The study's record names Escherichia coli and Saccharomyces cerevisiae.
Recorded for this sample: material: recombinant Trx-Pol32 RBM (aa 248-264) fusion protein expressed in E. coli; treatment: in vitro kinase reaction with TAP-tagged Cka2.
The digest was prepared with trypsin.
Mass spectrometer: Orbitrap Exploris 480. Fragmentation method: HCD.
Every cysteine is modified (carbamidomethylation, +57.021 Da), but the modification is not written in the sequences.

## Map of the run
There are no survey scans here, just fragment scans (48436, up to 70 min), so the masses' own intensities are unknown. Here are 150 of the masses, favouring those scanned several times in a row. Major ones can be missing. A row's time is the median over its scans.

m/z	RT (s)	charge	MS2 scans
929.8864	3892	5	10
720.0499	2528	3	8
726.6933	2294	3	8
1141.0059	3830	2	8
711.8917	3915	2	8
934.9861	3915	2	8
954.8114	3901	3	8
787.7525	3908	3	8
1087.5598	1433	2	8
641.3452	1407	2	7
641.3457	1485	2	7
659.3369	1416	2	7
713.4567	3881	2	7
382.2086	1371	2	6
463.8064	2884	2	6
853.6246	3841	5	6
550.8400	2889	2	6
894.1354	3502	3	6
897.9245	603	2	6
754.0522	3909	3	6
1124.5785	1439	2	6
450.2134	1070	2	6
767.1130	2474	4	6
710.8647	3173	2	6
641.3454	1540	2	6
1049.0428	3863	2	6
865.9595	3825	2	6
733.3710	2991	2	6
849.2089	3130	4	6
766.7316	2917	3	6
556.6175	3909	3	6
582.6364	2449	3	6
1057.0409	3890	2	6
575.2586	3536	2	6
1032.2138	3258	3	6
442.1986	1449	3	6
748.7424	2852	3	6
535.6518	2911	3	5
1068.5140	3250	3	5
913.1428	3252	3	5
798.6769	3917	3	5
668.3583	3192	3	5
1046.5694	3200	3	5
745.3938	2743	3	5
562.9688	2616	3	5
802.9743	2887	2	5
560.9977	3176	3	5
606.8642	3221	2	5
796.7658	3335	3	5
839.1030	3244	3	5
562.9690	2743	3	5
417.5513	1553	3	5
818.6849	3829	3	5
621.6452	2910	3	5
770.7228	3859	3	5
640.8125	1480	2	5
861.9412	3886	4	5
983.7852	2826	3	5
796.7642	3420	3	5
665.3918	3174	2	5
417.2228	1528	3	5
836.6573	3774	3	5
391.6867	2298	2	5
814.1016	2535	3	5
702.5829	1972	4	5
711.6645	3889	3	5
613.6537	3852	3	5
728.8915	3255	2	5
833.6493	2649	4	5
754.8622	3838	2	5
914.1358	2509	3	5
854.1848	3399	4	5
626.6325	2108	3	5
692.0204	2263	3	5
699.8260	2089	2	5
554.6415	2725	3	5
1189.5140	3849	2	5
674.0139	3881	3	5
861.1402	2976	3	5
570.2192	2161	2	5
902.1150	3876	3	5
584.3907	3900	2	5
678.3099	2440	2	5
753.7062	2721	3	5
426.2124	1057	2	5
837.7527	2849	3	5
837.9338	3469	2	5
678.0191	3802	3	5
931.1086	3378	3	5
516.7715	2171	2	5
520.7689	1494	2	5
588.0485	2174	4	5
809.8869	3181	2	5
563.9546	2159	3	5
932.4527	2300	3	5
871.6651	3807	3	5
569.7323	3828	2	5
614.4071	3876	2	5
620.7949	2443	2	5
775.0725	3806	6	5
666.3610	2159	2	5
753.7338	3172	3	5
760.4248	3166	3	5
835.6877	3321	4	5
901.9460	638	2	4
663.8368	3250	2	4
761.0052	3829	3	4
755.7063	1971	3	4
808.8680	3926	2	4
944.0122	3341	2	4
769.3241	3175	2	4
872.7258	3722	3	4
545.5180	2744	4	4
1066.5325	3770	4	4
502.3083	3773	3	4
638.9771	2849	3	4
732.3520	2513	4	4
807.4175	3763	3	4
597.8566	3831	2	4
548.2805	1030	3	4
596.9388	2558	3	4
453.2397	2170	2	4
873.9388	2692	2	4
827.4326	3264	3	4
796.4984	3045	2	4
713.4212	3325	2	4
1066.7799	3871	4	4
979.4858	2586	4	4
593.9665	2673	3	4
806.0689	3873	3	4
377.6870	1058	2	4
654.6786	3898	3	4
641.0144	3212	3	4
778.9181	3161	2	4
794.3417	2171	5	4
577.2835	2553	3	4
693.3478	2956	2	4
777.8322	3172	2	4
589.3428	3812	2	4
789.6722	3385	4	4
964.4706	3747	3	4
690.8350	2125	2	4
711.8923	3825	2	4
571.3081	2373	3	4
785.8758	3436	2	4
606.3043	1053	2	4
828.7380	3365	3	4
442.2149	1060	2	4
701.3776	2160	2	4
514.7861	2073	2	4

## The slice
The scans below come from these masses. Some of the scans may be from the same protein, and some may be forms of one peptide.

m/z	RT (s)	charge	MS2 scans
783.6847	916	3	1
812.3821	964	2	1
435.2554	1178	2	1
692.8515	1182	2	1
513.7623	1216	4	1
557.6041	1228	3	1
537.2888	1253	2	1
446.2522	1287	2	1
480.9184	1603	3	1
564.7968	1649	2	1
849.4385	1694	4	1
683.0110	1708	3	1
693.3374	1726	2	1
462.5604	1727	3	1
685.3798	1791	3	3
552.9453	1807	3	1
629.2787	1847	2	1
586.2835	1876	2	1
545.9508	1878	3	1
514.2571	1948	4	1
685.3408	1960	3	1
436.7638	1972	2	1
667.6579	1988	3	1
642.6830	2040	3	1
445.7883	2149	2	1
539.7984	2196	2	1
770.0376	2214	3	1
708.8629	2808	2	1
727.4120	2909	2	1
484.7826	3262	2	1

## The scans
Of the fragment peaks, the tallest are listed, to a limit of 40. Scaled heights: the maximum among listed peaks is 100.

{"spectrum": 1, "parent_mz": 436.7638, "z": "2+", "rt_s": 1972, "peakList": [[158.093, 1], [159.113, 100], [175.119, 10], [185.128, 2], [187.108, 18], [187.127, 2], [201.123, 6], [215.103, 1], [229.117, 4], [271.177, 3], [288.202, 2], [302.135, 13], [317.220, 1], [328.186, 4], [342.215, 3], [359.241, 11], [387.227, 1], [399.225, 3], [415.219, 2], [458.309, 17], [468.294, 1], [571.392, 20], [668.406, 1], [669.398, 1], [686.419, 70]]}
Peak annotations: 158.093 y1-NH3+, 159.113 a2+, 175.119 y1+, 185.128 int(AL), 187.108 b2+, 201.123 int(DL-CO), 215.103 int(VD), 229.117 int(DL), 271.177 y2-NH3+, 288.202 y2+, 302.135 b3+, 328.186 int(VDL), 342.215 y3-NH3+, 359.241 y3+, 399.225 int(DLVA), 415.219 b4+, 458.309 y4+, 571.392 y5+, 668.406 y6-H2O+, 669.398 y6-NH3+, 686.419 y6+
Interpretation: SVDLVALR
Posterior probability: 0.99
From: ATP-dependent Clp protease ATP-binding subunit ClpA (clpA, P0ABI1)

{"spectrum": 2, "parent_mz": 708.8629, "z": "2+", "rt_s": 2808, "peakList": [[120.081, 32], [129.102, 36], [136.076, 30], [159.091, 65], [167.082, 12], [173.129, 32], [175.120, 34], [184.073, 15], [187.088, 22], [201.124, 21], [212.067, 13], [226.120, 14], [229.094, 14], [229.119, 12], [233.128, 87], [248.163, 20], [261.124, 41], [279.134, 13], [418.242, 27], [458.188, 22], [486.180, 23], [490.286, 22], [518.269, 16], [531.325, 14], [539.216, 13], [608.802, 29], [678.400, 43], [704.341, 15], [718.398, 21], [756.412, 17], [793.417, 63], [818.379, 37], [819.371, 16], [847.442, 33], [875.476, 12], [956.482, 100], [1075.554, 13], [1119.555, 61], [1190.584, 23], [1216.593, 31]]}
Peak annotations: 120.081 immonium F, 136.076 immonium Y, 173.129 a2+, 175.120 y1+, 201.124 b2+, 233.128 int(PY-CO), 261.124 int(PY), 418.242 y4+, 531.325 y5+, 539.216 int(PYYD), 608.802 y10++, 678.400 y6+, 793.417 y7+, 956.482 y8+, 1119.555 y9+, 1216.593 y10+
Interpretation: LSPYYDFISVGR
Posterior probability: 0.99
From: Sigma-E factor regulatory protein RseB (rseB, P0AFY0)

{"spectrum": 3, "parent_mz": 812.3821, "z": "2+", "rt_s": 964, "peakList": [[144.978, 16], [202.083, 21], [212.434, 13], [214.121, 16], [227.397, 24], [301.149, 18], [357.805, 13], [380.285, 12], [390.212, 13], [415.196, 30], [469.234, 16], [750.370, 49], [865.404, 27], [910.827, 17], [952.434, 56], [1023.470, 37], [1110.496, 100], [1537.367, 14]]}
Peak annotations: 202.083 int(NS), 214.121 b2+, 301.149 b3+, 390.212 y4+, 415.196 b4+, 750.370 y8+, 865.404 y9+, 952.434 y10+, 1023.470 y11+, 1110.496 y12+
Interpretation: VNSNVSASN[Deamidated]STTAGTGR
Posterior probability: 0.99
From: High-osmolarity-induced transcription protein 1 (HOT1, Q03213, Saccharomyces cerevisiae)

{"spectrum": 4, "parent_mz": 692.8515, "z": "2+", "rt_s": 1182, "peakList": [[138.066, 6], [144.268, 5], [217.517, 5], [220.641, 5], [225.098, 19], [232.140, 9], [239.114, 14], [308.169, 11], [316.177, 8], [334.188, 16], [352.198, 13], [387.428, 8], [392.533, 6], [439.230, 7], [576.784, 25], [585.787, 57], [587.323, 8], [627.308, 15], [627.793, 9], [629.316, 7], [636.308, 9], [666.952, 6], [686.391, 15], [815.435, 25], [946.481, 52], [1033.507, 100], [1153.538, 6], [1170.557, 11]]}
Peak annotations: 225.098 int(HS), 232.140 y2+, 239.114 int(TH), 334.188 b3-H2O+, 352.198 b3+, 439.230 b4+, 576.784 y10-H2O++, 585.787 y10++, 587.323 y5+, 627.308 y11-H2O++, 627.793 y11-NH3++, 636.308 y11++, 686.391 y6+, 815.435 y7+, 946.481 y8+, 1033.507 y9+, 1153.538 y10-NH3+, 1170.557 y10+
Interpretation: LTHSMEVQQVGR
Posterior probability: 0.99
From: Deoxyguanosinetriphosphate triphosphohydrolase (dgt, Q8X8Y9)

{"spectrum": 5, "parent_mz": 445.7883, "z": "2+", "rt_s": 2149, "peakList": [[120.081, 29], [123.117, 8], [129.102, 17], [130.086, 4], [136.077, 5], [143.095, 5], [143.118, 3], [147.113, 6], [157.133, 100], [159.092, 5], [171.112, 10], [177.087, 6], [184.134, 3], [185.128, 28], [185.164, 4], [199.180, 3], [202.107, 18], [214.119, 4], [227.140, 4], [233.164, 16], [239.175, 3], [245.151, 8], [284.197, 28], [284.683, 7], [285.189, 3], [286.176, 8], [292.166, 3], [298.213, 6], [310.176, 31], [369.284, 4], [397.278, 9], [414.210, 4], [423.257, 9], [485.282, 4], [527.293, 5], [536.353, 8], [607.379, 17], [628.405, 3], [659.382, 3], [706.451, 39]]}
Peak annotations: 129.102 y1-H2O+, 130.086 y1-NH3+, 136.077 immonium Y, 143.118 int(VA-CO), 147.113 y1+, 157.133 a2+, 171.112 int(VA), 185.128 b2+, 284.197 b3+, 292.166 y2-H2O+, 298.213 int(ALI), 310.176 y2+, 397.278 int(IVAL), 423.257 y3+, 607.379 y5+, 706.451 y6+
Interpretation: AIVALIYK
Posterior probability: 0.99
From: Melibiose permease (melB, P02921)

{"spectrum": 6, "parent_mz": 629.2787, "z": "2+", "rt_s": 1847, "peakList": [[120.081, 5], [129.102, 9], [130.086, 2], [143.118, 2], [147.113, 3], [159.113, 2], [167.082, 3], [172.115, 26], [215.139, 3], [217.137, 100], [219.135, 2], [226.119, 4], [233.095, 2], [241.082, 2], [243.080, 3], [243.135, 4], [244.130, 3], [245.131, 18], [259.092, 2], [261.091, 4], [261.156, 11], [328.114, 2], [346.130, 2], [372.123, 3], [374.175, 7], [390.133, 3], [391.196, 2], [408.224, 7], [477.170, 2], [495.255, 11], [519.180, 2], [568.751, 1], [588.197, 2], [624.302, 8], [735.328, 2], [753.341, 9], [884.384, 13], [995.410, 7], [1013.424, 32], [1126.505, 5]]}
Peak annotations: 120.081 immonium F, 129.102 y1-H2O+, 130.086 y1-NH3+, 147.113 y1+, 215.139 int(IE-CO), 217.137 a2+, 233.095 int(EM-CO), 241.082 int(EE-H2O), 243.080 int(EM-H2O), 243.135 int(IE), 244.130 y2-NH3+, 245.131 b2+, 259.092 int(EE), 261.091 int(EM), 261.156 y2+, 372.123 int(EME-H2O), 374.175 b3+, 390.133 int(EME), 391.196 y3-NH3+, 408.224 y3+, 495.255 y4+, 624.302 y5+, 735.328 y6-H2O+, 753.341 y6+, 884.384 y7+, 995.410 y8-H2O+, 1013.424 y8+, 1126.505 y9+
Interpretation: MIEMEESFNK
Posterior probability: 0.99
From: High-osmolarity-induced transcription protein 1 (HOT1, Q03213, Saccharomyces cerevisiae)

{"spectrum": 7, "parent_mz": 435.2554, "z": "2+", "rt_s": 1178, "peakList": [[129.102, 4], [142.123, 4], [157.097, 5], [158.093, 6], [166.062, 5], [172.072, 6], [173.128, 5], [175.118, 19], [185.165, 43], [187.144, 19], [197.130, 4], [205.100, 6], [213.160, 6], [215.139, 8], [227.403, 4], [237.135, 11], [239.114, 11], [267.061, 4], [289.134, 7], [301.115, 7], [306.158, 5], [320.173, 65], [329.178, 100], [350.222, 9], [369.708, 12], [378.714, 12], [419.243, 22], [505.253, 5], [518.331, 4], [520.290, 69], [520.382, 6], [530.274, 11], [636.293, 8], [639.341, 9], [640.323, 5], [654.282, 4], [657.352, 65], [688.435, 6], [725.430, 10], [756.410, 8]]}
Peak annotations: 158.093 y1-NH3+, 175.118 y1+, 185.165 a2+, 187.144 int(TL-CO), 197.130 int(TL-H2O), 213.160 b2+, 215.139 int(TL), 237.135 int(VH), 239.114 int(HT), 289.134 y2-NH3+, 306.158 y2+, 320.173 y5-H2O++, 329.178 y5++, 350.222 b3+, 369.708 y6-H2O++, 378.714 y6++, 419.243 y3+, 520.290 y4+, 639.341 y5-H2O+, 640.323 y5-NH3+, 657.352 y5+, 756.410 y6+
Interpretation: LVHTLMR
Posterior probability: 0.99
From: Deoxyguanosinetriphosphate triphosphohydrolase (dgt, Q8X8Y9)

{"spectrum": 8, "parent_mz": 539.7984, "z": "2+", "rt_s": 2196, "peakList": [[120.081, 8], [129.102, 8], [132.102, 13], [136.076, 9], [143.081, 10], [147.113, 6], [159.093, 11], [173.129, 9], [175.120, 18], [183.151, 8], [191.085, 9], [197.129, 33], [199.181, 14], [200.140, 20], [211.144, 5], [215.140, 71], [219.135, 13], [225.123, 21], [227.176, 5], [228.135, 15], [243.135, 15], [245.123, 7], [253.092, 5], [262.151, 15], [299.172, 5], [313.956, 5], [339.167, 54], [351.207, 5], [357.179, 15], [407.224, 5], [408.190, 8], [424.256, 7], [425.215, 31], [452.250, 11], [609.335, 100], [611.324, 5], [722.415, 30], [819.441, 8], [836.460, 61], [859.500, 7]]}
Peak annotations: 136.076 immonium Y, 175.120 y1+, 200.140 int(LN-CO), 215.140 a2+, 225.123 b2-H2O+, 228.135 int(LN), 243.135 b2+, 245.123 y2-NH3+, 262.151 y2+, 299.172 int(NLA), 339.167 b3-H2O+, 357.179 b3+, 408.190 y3-NH3+, 425.215 y3+, 452.250 b4-H2O+, 609.335 y5+, 722.415 y6+, 819.441 y7-NH3+, 836.460 y7+
Interpretation: ELNLALYSR
Posterior probability: 0.99
From: Deoxyguanosinetriphosphate triphosphohydrolase (dgt, Q8X8Y9)

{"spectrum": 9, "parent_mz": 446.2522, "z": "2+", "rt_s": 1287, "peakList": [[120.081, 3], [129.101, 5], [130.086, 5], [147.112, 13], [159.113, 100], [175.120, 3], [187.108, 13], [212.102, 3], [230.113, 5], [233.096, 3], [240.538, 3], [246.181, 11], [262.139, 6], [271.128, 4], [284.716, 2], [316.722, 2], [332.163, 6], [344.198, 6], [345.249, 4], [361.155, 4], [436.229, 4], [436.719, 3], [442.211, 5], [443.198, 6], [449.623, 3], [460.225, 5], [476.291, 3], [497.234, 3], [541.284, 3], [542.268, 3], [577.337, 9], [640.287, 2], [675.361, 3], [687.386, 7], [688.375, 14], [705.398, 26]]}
Peak annotations: 129.101 y1-H2O+, 130.086 y1-NH3+, 147.112 y1+, 159.113 a2+, 187.108 b2+, 212.102 int(QT-H2O), 230.113 int(QT), 233.096 int(TM), 246.181 y2+, 332.163 int(TMV), 344.198 y6-H2O++, 345.249 y3+, 361.155 int(QTM), 460.225 int(VQTM), 476.291 y4+, 577.337 y5+, 687.386 y6-H2O+, 688.375 y6-NH3+, 705.398 y6+
Interpretation: SVQTMVVK
Posterior probability: 0.99
From: Melibiose permease (melB, P02921)

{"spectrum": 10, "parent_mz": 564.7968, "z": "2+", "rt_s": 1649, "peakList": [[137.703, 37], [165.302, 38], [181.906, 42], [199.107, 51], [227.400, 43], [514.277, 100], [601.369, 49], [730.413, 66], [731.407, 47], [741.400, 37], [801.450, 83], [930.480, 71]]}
Peak annotations: 199.107 b2+, 514.277 y9++, 601.369 y5+, 730.413 y6+, 801.450 y7+
Interpretation: TPEAEEIIAR
Posterior probability: 0.99
From: 3-dehydroquinate dehydratase (aroD, Q8X5X7)

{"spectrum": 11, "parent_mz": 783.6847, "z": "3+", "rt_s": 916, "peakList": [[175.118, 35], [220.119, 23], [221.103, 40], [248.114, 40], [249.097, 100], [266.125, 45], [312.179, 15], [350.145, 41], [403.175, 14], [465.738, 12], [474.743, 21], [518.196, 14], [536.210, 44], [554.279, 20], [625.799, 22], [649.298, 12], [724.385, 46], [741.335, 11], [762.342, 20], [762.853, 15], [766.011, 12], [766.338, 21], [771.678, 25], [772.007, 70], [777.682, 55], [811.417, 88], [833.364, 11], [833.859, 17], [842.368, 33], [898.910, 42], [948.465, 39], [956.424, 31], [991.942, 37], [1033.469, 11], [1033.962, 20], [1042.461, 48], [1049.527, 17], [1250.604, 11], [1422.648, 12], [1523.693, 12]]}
Peak annotations: 175.118 y1+, 248.114 b2-H2O+, 249.097 b2-NH3+, 266.125 b2+, 312.179 y2+, 350.145 b3-NH3+, 465.738 y8-H2O++, 474.743 y8++, 536.210 b5-NH3+, 554.279 y4+, 625.799 y11++, 649.298 b6-NH3+, 724.385 y6+, 762.342 y14++, 777.682 parent-H2O+++, 811.417 y7+, 833.364 y15-H2O++, 833.859 y15-NH3++, 842.368 y15++, 898.910 y16++, 948.465 y8+, 956.424 y17++, 991.942 y18++, 1033.469 y19-H2O++, 1033.962 y19-NH3++, 1042.461 y19++, 1049.527 y9+, 1250.604 y11+, 1422.648 y13+, 1523.693 y14+
Interpretation: QHTADLCTGDSNTHSGINQHR
Posterior probability: 0.99
From: High-osmolarity-induced transcription protein 1 (HOT1, Q03213, Saccharomyces cerevisiae)

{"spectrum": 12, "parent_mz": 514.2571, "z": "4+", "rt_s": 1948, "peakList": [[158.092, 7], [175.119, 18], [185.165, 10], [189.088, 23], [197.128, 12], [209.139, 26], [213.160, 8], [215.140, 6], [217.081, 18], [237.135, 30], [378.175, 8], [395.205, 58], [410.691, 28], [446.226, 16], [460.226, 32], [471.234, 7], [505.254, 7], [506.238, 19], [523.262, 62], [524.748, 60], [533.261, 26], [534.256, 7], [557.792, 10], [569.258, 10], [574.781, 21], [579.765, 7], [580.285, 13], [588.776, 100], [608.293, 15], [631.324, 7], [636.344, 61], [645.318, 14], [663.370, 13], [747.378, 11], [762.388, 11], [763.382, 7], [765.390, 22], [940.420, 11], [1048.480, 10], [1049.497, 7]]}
Peak annotations: 158.092 y1-NH3+, 175.119 y1+, 209.139 a2+, 237.135 b2+, 378.175 y3-NH3+, 395.205 y3+, 410.691 b7++, 460.226 b8++, 471.234 b4+, 505.254 y4-H2O+, 506.238 y4-NH3+, 523.262 y4+, 524.748 b9++, 569.258 int(PDVEQ), 579.765 b10-H2O++, 588.776 b10++, 608.293 b5+, 636.344 y5+, 645.318 b11++, 747.378 y6-H2O+, 765.390 y6+, 1048.480 b9+
Interpretation: HVFSHPDVEQLELQGYR
Posterior probability: 0.99
From: Deoxyguanosinetriphosphate triphosphohydrolase (dgt, Q8X8Y9)

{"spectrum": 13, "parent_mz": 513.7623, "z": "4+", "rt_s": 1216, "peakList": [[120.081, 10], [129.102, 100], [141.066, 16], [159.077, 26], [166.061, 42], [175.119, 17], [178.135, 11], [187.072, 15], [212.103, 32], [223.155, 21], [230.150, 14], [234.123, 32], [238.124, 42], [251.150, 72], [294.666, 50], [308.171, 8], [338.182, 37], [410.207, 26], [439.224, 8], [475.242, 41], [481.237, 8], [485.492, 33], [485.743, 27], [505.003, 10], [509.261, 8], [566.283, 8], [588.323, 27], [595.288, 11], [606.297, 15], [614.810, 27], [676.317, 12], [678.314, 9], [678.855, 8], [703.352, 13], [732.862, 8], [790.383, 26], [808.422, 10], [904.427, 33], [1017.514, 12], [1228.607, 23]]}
Peak annotations: 141.066 int(SA-H2O), 159.077 int(SA), 175.119 y1+, 187.072 int(GE), 212.103 int(PN), 223.155 a2+, 230.150 int(TK), 238.124 y3++, 251.150 b2+, 294.666 y4++, 308.171 b3+, 338.182 y2+, 410.207 y10+++, 475.242 y3+, 485.492 y17++++, 485.743 y17++++ isotope, 509.261 y8++, 566.283 y9++, 588.323 y4+, 595.288 b6+, 606.297 y10-NH3++, 614.810 y10++, 678.314 b7-H2O+, 678.855 y11++, 703.352 y5+, 732.862 b14++, 790.383 y6+, 808.422 y14++, 904.427 y7+, 1017.514 y8+, 1228.607 y10+
Interpretation: LHGESATKPNINSDLHYR
Posterior probability: 0.99
From: High-osmolarity-induced transcription protein 1 (HOT1, Q03213, Saccharomyces cerevisiae)

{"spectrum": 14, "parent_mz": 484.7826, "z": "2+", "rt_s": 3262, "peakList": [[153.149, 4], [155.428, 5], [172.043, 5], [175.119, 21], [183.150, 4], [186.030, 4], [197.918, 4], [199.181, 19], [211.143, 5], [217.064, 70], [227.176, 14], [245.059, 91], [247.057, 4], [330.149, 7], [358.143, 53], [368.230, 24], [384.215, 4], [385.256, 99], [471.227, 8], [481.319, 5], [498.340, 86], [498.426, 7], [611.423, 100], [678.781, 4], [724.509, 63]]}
Peak annotations: none
Interpretation: not identified

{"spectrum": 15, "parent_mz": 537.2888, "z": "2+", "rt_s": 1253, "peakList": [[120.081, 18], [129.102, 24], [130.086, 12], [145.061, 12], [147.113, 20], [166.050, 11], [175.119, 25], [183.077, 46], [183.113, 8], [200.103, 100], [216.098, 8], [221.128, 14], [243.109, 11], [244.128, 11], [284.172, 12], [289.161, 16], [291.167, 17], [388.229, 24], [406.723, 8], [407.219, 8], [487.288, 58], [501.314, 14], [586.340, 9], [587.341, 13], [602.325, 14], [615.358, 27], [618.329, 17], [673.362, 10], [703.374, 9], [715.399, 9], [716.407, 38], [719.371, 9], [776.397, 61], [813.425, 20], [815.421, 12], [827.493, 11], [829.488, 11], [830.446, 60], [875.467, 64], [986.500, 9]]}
Peak annotations: 145.061 b2+, 175.119 y1+, 244.128 b3+, 289.161 y2+, 388.229 y3+, 406.723 y7-H2O++, 407.219 y7-NH3++, 501.314 y4+, 615.358 y5+, 716.407 y6+, 813.425 y7-NH3+, 830.446 y7+
Interpretation: SGVNTNIVNR
Posterior probability: 0.99
From: High-osmolarity-induced transcription protein 1 (HOT1, Q03213, Saccharomyces cerevisiae)

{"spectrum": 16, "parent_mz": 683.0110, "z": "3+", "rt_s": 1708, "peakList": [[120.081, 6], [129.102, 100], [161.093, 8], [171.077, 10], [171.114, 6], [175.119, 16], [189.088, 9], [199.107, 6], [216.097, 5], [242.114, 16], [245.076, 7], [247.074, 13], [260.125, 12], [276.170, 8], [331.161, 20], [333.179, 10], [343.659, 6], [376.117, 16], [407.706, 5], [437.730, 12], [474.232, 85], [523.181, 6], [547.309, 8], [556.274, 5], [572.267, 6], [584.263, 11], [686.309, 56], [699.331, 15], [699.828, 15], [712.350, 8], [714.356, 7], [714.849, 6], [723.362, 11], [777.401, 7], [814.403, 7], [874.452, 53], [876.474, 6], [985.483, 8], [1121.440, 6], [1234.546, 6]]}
Peak annotations: 129.102 y1-H2O+, 161.093 a2+, 171.077 b2-H2O+, 189.088 b2+, 242.114 b3-H2O+, 260.125 b3+, 331.161 b4+, 333.179 y3+, 437.730 y8++, 547.309 y5+, 572.267 int(PTGTSQ), 714.356 y14-H2O++, 714.849 y14-NH3++, 723.362 y14++, 777.401 y7+, 874.452 y8+, 985.483 y9-NH3+
Interpretation: TSAAISAPTGTSQPTETIGEK
Posterior probability: 0.90
From: High-osmolarity-induced transcription protein 1 (HOT1, Q03213, Saccharomyces cerevisiae)
Further peaks fit a co-eluting peptide: MDEFKPEDELKPDPSDR, 3+, precursor 683.31. Ions: 175.119 y1+, 247.074 b2+, 376.117 b3+, 474.232 y4+, 686.309 y6+, 814.403 y7+, 1121.440 b9+

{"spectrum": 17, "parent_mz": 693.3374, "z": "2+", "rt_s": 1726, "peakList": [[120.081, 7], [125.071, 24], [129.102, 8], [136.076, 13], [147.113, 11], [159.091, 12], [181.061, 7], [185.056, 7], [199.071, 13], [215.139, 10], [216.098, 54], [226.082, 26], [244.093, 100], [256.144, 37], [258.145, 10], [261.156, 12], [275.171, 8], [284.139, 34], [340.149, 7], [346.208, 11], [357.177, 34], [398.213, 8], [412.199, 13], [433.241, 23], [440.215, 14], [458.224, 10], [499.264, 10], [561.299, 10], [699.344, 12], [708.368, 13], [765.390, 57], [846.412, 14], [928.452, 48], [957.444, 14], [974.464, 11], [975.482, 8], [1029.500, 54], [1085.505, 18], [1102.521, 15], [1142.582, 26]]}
Peak annotations: 120.081 immonium F, 129.102 y1-H2O+, 136.076 immonium Y, 147.113 y1+, 215.139 int(LT), 216.098 a2+, 226.082 b2-H2O+, 244.093 b2+, 258.145 y2-NH3+, 275.171 y2+, 340.149 b3-NH3+, 346.208 y3+, 357.177 b3+, 433.241 y4+, 440.215 b4-H2O+, 458.224 b4+, 561.299 y5+, 708.368 y6+, 765.390 y7+, 928.452 y8+, 1029.500 y9+, 1142.582 y10+
Interpretation: NELTYGFQSAQK
Posterior probability: 0.99
From: ATP-dependent Clp protease ATP-binding subunit ClpA (clpA, P0ABI1)

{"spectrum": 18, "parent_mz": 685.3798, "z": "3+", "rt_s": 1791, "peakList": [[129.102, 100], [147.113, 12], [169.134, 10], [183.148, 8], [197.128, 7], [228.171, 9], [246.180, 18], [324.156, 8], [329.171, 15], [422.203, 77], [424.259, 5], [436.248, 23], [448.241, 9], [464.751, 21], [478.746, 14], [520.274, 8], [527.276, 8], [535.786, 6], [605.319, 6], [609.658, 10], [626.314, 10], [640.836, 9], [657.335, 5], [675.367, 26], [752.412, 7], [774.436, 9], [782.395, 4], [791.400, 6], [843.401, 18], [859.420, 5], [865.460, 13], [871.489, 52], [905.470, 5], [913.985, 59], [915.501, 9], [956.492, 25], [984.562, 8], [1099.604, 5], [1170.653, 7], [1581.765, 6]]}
Peak annotations: 129.102 y1-H2O+, 147.113 y1+, 169.134 int(VP-CO), 197.128 int(VP), 228.171 b2+, 246.180 y2+, 324.156 int(PPE), 424.259 int(PVGAV), 436.248 y9++, 448.241 y4+, 520.274 int(PPEPV), 527.276 b10-NH3++, 535.786 b10++, 609.658 y18+++, 657.335 int(PPEPVH), 675.367 y7+, 752.412 y15++, 774.436 y8+, 865.460 y17++, 871.489 y9+, 905.470 y18-NH3++, 913.985 y18++, 1099.604 y11+
Interpretation: KVPPEPVHADIPVGAVSDVK
Posterior probability: 0.99
From: Melibiose permease (melB, P02921)

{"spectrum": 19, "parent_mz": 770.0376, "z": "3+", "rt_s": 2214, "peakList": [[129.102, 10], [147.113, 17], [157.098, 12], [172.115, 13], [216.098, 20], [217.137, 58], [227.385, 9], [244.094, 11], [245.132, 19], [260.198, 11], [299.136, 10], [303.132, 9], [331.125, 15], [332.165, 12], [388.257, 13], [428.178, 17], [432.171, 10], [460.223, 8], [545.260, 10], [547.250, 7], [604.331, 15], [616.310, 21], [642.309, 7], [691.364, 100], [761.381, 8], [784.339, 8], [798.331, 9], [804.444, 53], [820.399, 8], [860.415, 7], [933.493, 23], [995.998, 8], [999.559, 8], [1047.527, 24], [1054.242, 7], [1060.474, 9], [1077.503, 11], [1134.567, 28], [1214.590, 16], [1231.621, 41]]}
Peak annotations: 129.102 y1-H2O+, 147.113 y1+, 216.098 int(SQ), 217.137 a2+, 244.094 int(NE), 245.132 b2+, 260.198 y2+, 299.136 int(PSN), 303.132 int(SQS), 331.125 int(TND), 332.165 b3+, 388.257 y3+, 428.178 int(PSNE), 432.171 int(STDQ), 460.223 b4+, 547.250 b5+, 604.331 y5+, 616.310 y11++, 691.364 y6+, 761.381 b7+, 804.444 y7+, 933.493 y8+, 1047.527 y9+, 1060.474 b10-NH3+, 1077.503 b10+, 1134.567 y10+, 1214.590 y11-NH3+, 1231.621 y11+
Interpretation: MLSQSLTNDSPSNEISTDQLK
Posterior probability: 0.99
From: High-osmolarity-induced transcription protein 1 (HOT1, Q03213, Saccharomyces cerevisiae)

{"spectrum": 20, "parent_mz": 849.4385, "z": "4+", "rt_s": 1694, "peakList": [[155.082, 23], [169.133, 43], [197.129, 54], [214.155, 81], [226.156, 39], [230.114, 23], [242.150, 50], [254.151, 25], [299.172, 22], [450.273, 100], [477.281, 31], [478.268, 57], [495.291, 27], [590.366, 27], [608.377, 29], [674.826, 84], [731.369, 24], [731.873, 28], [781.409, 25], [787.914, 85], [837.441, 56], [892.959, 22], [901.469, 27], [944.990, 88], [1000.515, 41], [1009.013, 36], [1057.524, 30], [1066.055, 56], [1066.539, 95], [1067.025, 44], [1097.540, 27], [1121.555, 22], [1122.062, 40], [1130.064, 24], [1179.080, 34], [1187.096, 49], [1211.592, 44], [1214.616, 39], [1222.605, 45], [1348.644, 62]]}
Peak annotations: 155.082 int(GP), 169.133 int(PV-CO), 197.129 int(PV), 214.155 a2+, 230.114 int(TQ), 242.150 b2+, 254.151 int(GPV), 299.172 b3+, 477.281 b5-H2O+, 478.268 b5-NH3+, 495.291 b5+, 590.366 b6-H2O+, 608.377 b6+, 674.826 y11++, 731.369 y12++, 731.873 y12++ isotope, 781.409 y6+, 787.914 y13++, 837.441 y14++, 892.959 y15-NH3++, 901.469 y15++, 944.990 y16++, 1000.515 y26+++, 1009.013 y17++, 1057.524 y18-NH3++, 1066.055 y18++, 1097.540 y9+, 1121.555 y19-NH3++, 1122.062 y19-NH3++ isotope, 1130.064 y19++, 1187.096 y20++, 1211.592 y10+, 1222.605 y21++, 1348.644 y11+
Interpretation: QLGPVINTQANQNQSQVLIHNTNTHQQVNR
Posterior probability: 0.99
From: High-osmolarity-induced transcription protein 1 (HOT1, Q03213, Saccharomyces cerevisiae)

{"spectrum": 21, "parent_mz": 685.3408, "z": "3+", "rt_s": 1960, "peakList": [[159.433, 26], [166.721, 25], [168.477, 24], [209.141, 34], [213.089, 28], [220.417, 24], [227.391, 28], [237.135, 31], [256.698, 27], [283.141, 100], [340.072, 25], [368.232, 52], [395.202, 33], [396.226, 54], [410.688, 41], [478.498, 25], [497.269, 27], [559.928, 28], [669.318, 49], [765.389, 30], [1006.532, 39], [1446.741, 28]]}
Same neutral mass as scan 12, at another charge and at about the same time. Recurring here: that scan's b2+, b7++, y3+ and y6+.
Peak annotations: 209.141 a2+, 237.135 b2+, 395.202 y3+, 410.688 b7++, 765.389 y6+, 1006.532 y8+, 1446.741 y12+
Interpretation: HVFSHPDVEQLELQGYR
Posterior probability: 0.90
From: Deoxyguanosinetriphosphate triphosphohydrolase (dgt, Q8X8Y9)

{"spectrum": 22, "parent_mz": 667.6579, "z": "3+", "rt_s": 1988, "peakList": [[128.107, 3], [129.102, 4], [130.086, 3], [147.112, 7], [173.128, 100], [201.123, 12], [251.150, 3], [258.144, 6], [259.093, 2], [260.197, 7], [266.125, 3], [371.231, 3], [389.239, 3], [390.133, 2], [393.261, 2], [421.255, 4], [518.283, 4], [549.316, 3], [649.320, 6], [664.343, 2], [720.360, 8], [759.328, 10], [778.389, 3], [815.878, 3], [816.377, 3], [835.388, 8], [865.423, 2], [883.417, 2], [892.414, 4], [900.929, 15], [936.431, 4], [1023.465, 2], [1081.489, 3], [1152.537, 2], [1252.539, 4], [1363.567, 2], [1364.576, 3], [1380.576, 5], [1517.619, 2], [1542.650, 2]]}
Peak annotations: 129.102 y1-H2O+, 130.086 y1-NH3+, 147.112 y1+, 173.128 a2+, 201.123 b2+, 251.150 int(IH), 258.144 b3+, 259.093 int(EE), 260.197 y2+, 266.125 int(HQ), 371.231 b4+, 389.239 y3+, 390.133 int(MEE), 421.255 int(GLIH), 518.283 y4+, 649.320 y5+, 720.360 y6+, 759.328 y13++, 815.878 y14++, 816.377 y14++ isotope, 835.388 y7+, 892.414 y16-NH3++, 900.929 y16++, 936.431 y8+, 1023.465 y9+, 1252.539 y11+, 1363.567 y12-NH3+, 1364.576 y12-NH3+ isotope, 1380.576 y12+
Interpretation: SIGLIHQDNSTDAMEEIK
Posterior probability: 0.99
From: ATP-dependent Clp protease ATP-binding subunit ClpA (clpA, P0ABI1)

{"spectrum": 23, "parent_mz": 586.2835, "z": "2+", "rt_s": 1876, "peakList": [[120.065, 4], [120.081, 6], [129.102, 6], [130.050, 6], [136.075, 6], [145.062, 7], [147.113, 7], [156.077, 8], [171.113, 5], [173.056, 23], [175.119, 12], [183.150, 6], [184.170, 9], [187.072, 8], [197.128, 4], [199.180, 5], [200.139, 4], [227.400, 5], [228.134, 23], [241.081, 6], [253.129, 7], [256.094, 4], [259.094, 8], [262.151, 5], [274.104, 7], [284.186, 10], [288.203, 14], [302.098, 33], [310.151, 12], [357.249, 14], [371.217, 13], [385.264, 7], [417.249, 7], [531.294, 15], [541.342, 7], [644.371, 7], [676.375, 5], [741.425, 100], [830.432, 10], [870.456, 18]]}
Peak annotations: 145.062 a2+, 173.056 b2+, 175.119 y1+, 187.072 int(GE), 200.139 int(LN-CO), 228.134 int(LN), 241.081 int(EE-H2O), 259.094 int(EE), 274.104 a3+, 288.203 y2+, 302.098 b3+, 371.217 y6++, 417.249 y3+, 531.294 y4+, 644.371 y5+, 741.425 y6+
Interpretation: DGEEPLNELR
Posterior probability: 0.99
From: Deoxyguanosinetriphosphate triphosphohydrolase (dgt, Q8X8Y9)

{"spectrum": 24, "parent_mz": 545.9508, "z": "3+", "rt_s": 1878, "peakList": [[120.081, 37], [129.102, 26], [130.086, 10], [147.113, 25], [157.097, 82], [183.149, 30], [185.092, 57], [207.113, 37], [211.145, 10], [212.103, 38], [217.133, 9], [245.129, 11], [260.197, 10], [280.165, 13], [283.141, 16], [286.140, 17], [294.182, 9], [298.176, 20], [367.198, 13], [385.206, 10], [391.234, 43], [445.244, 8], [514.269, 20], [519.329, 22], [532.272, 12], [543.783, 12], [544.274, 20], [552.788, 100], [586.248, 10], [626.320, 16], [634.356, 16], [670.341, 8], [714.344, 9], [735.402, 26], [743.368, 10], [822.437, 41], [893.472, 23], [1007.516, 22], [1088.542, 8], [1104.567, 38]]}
Peak annotations: 120.081 immonium F, 129.102 y1-H2O+, 130.086 y1-NH3+, 147.113 y1+, 157.097 a2+, 183.149 int(PI-CO), 185.092 b2+, 211.145 int(PI), 212.103 int(PN), 217.133 int(FP-CO), 245.129 int(FP), 280.165 b3-H2O+, 283.141 int(PNA), 294.182 y2+, 298.176 b3+, 367.198 b4-H2O+, 385.206 b4+, 391.234 y3+, 445.244 int(PISF), 514.269 b5-H2O+, 519.329 y4+, 532.272 b5+, 543.783 y10-H2O++, 544.274 y10-NH3++, 552.788 y10++, 586.248 int(PNASTD), 626.320 y11++, 634.356 y5+, 735.402 y6+, 743.368 b7+, 822.437 y7+, 893.472 y8+, 1007.516 y9+, 1104.567 y10+
Interpretation: SPISFPNASTDKPFK
Posterior probability: 0.99
From: High-osmolarity-induced transcription protein 1 (HOT1, Q03213, Saccharomyces cerevisiae)

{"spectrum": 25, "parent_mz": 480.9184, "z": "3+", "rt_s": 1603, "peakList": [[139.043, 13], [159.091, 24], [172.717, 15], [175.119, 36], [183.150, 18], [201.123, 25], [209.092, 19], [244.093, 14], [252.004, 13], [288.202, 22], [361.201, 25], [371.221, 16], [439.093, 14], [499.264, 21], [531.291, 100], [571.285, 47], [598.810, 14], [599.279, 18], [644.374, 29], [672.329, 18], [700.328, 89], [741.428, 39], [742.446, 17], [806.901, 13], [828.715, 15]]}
Against scan 23, this peptide measures about 269.18 Da heavier. Shared peaks include that scan's y1+, y2+, y4+, y5+, y6+ and y6++. Moved by the same mass: scan 23's b3+ to 571.285 (b5+ here).
Peak annotations: 175.119 y1+, 244.093 int(NE), 288.202 y2+, 371.221 y6++, 531.291 y4+, 571.285 b5+, 644.374 y5+, 672.329 a6+, 700.328 b6+, 741.428 y6+
Interpretation: LRDGEEPLNELR
Posterior probability: 0.99
From: Deoxyguanosinetriphosphate triphosphohydrolase (dgt, Q8X8Y9)

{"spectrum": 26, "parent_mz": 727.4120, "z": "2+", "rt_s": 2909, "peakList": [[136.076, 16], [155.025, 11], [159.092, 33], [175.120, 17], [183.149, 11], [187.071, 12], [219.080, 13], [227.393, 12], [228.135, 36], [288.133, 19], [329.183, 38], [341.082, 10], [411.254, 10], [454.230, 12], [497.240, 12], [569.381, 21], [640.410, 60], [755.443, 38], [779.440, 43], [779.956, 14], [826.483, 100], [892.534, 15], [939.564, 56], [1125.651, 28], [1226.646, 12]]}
Peak annotations: 159.092 immonium W, 175.120 y1+, 187.071 int(AD), 228.135 b2+, 288.133 int(TW), 329.183 b3+, 569.381 y5+, 640.410 y6+, 755.443 y7+, 826.483 y8+, 939.564 y9+, 1125.651 y10+
Interpretation: LNTWIADAPIALR
Posterior probability: 0.99
From: Penicillin-binding protein 1B (mrcB, P02919)

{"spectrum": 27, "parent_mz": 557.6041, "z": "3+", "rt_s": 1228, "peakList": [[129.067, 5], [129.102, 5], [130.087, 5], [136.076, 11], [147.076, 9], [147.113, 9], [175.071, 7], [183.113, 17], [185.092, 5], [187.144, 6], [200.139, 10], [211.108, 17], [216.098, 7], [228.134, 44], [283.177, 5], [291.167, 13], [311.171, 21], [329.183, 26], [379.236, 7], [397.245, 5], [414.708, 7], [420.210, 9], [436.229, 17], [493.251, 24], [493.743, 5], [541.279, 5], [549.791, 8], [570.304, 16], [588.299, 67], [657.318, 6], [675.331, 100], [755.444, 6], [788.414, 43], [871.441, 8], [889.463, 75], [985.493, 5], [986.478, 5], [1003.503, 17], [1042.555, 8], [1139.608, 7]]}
Peak annotations: 129.102 y1-H2O+, 130.087 y1-NH3+, 147.076 a2+, 147.113 y1+, 175.071 b2+, 570.304 y11++, 755.444 y7+, 1042.555 y10+, 1139.608 y11+
Interpretation: SSDNQPSAEGSHLTLK
Posterior probability: 0.90
From: Melibiose permease (melB, P02921)

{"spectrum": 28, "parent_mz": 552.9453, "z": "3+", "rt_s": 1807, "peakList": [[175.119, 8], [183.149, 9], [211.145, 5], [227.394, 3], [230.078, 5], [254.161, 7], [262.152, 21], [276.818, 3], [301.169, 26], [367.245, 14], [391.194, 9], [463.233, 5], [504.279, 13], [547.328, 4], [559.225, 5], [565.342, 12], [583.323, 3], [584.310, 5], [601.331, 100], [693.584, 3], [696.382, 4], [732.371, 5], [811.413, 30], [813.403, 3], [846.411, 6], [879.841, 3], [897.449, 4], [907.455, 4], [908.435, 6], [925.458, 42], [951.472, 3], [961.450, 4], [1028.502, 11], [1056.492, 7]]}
Peak annotations: 175.119 y1+, 183.149 int(PL-CO), 211.145 int(PL), 230.078 int(DN), 254.161 b2+, 262.152 y2+, 301.169 y5++, 367.245 b3+, 391.194 y3+, 463.233 b8++, 504.279 y4+, 565.342 b5+, 583.323 y5-H2O+, 584.310 y5-NH3+, 601.331 y5+, 696.382 b6+, 732.371 y6+, 811.413 b7+, 846.411 y7+, 907.455 b8-H2O+, 908.435 b8-NH3+, 925.458 b8+, 961.450 y8+, 1028.502 a9+, 1056.492 b9+
Interpretation: RPLPTMDNMPIESR
Posterior probability: 0.99
From: Sigma-E factor regulatory protein RseB (rseB, P0AFY0)

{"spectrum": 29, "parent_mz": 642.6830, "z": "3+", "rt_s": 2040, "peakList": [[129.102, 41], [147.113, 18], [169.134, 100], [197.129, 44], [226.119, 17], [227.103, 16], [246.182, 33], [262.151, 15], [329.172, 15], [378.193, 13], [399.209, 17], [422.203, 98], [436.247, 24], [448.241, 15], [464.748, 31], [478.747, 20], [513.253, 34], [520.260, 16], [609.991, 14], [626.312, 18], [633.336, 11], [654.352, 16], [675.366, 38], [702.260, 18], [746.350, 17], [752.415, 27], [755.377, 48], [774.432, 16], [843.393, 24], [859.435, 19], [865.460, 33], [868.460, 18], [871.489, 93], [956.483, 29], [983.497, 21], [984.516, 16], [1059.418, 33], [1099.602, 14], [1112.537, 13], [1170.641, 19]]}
Compared with scan 18, the neutral mass is about 128.09 Da lighter. Shared peaks include that scan's y4+, y7+, y8+, y9+, y9++, y11+, y15++ and y17++.
Peak annotations: 129.102 y1-H2O+, 147.113 y1+, 169.134 a2+, 197.129 b2+, 227.103 int(PE), 246.182 y2+, 436.247 y9++, 448.241 y4+, 633.336 int(PVHADI), 654.352 y13++, 675.366 y7+, 752.415 y15++, 774.432 y8+, 865.460 y17++, 871.489 y9+, 1099.602 y11+, 1170.641 y12+
Interpretation: VPPEPVHADIPVGAVSDVK
Posterior probability: 0.99
From: Melibiose permease (melB, P02921)

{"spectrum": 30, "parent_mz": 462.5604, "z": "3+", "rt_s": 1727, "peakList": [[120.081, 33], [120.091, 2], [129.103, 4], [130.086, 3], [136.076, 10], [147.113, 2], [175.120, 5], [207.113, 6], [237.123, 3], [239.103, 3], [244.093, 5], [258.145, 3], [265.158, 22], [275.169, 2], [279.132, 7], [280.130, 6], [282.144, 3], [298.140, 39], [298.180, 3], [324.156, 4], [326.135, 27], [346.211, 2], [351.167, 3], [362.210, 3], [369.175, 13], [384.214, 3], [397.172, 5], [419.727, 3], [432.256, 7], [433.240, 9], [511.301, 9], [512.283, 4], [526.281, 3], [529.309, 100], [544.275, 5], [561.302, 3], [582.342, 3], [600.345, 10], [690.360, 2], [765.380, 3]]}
The same neutral mass as scan 17, at another charge and at about the same time. Recurring here: scan 17's b2+, y1+, y2+, y3+, y4+, y5+ and y7+.
Peak annotations: 120.081 immonium F, 129.103 y1-H2O+, 130.086 y1-NH3+, 136.076 immonium Y, 147.113 y1+, 244.093 b2+, 258.145 y2-NH3+, 275.169 y2+, 346.211 y3+, 433.240 y4+, 544.275 y5-NH3+, 561.302 y5+, 690.360 y6-H2O+, 765.380 y7+
Interpretation: NELTYGFQSAQK
Posterior probability: 0.99
From: ATP-dependent Clp protease ATP-binding subunit ClpA (clpA, P0ABI1)

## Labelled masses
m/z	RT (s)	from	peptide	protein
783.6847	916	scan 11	QHTADLCTGDSNTHSGINQHR	HOT1
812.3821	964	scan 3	VNSNVSASN[Deamidated]STTAGTGR	HOT1
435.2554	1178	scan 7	LVHTLMR	dgt
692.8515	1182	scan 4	LTHSMEVQQVGR	dgt
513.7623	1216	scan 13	LHGESATKPNINSDLHYR	HOT1
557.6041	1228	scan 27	SSDNQPSAEGSHLTLK	melB
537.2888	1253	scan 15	SGVNTNIVNR	HOT1
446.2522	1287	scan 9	SVQTMVVK	melB
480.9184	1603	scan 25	LRDGEEPLNELR	dgt
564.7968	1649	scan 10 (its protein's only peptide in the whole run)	TPEAEEIIAR	aroD (rests on one peptide)
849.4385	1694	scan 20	QLGPVINTQANQNQSQVLIHNTNTHQQVNR	HOT1
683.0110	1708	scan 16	TSAAISAPTGTSQPTETIGEK	HOT1
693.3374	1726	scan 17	NELTYGFQSAQK	clpA
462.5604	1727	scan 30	NELTYGFQSAQK	clpA
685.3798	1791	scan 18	KVPPEPVHADIPVGAVSDVK	melB
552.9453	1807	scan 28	RPLPTMDNMPIESR	rseB
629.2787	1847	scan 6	MIEMEESFNK	HOT1
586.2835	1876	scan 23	DGEEPLNELR	dgt
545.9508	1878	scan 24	SPISFPNASTDKPFK	HOT1
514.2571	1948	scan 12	HVFSHPDVEQLELQGYR	dgt
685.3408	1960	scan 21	HVFSHPDVEQLELQGYR	dgt
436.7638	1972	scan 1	SVDLVALR	clpA
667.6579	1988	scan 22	SIGLIHQDNSTDAMEEIK	clpA
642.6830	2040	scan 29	VPPEPVHADIPVGAVSDVK	melB
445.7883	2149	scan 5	AIVALIYK	melB
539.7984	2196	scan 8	ELNLALYSR	dgt
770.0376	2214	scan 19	MLSQSLTNDSPSNEISTDQLK	HOT1
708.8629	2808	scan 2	LSPYYDFISVGR	rseB
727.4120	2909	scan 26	LNTWIADAPIALR	mrcB
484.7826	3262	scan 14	no label	-

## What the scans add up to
- Scans 1, 17, 22 and 30: 3 peptides of ATP-dependent Clp protease ATP-binding subunit ClpA (clpA, P0ABI1). These scans cover residues 48-55, 616-633 and 740-751 of its 758 residues.
- Scans 2 and 28: 2 peptides of Sigma-E factor regulatory protein RseB (rseB, P0AFY0). These scans cover residues 122-133 and 239-252 of its 318 residues.
- Scans 3, 6, 11, 13, 15, 16, 19, 20 and 24: 9 peptides of High-osmolarity-induced transcription protein 1 (HOT1, Q03213, Saccharomyces cerevisiae). These scans cover residues 100-120, 127-164, 176-185, 261-281, 330-374, 506-515 and 601-618 of its 719 residues.
- Scans 4, 7, 8, 12, 21, 23 and 25: 6 peptides of Deoxyguanosinetriphosphate triphosphohydrolase (dgt, Q8X8Y9). These scans cover residues 67-78, 162-173, 192-198, 249-257 and 389-405 of its 505 residues.
- Scans 5, 9, 18, 27 and 29: 5 peptides of Melibiose permease (melB, P02921). These scans cover residues 206-229, 370-377 and 453-472 of its 473 residues.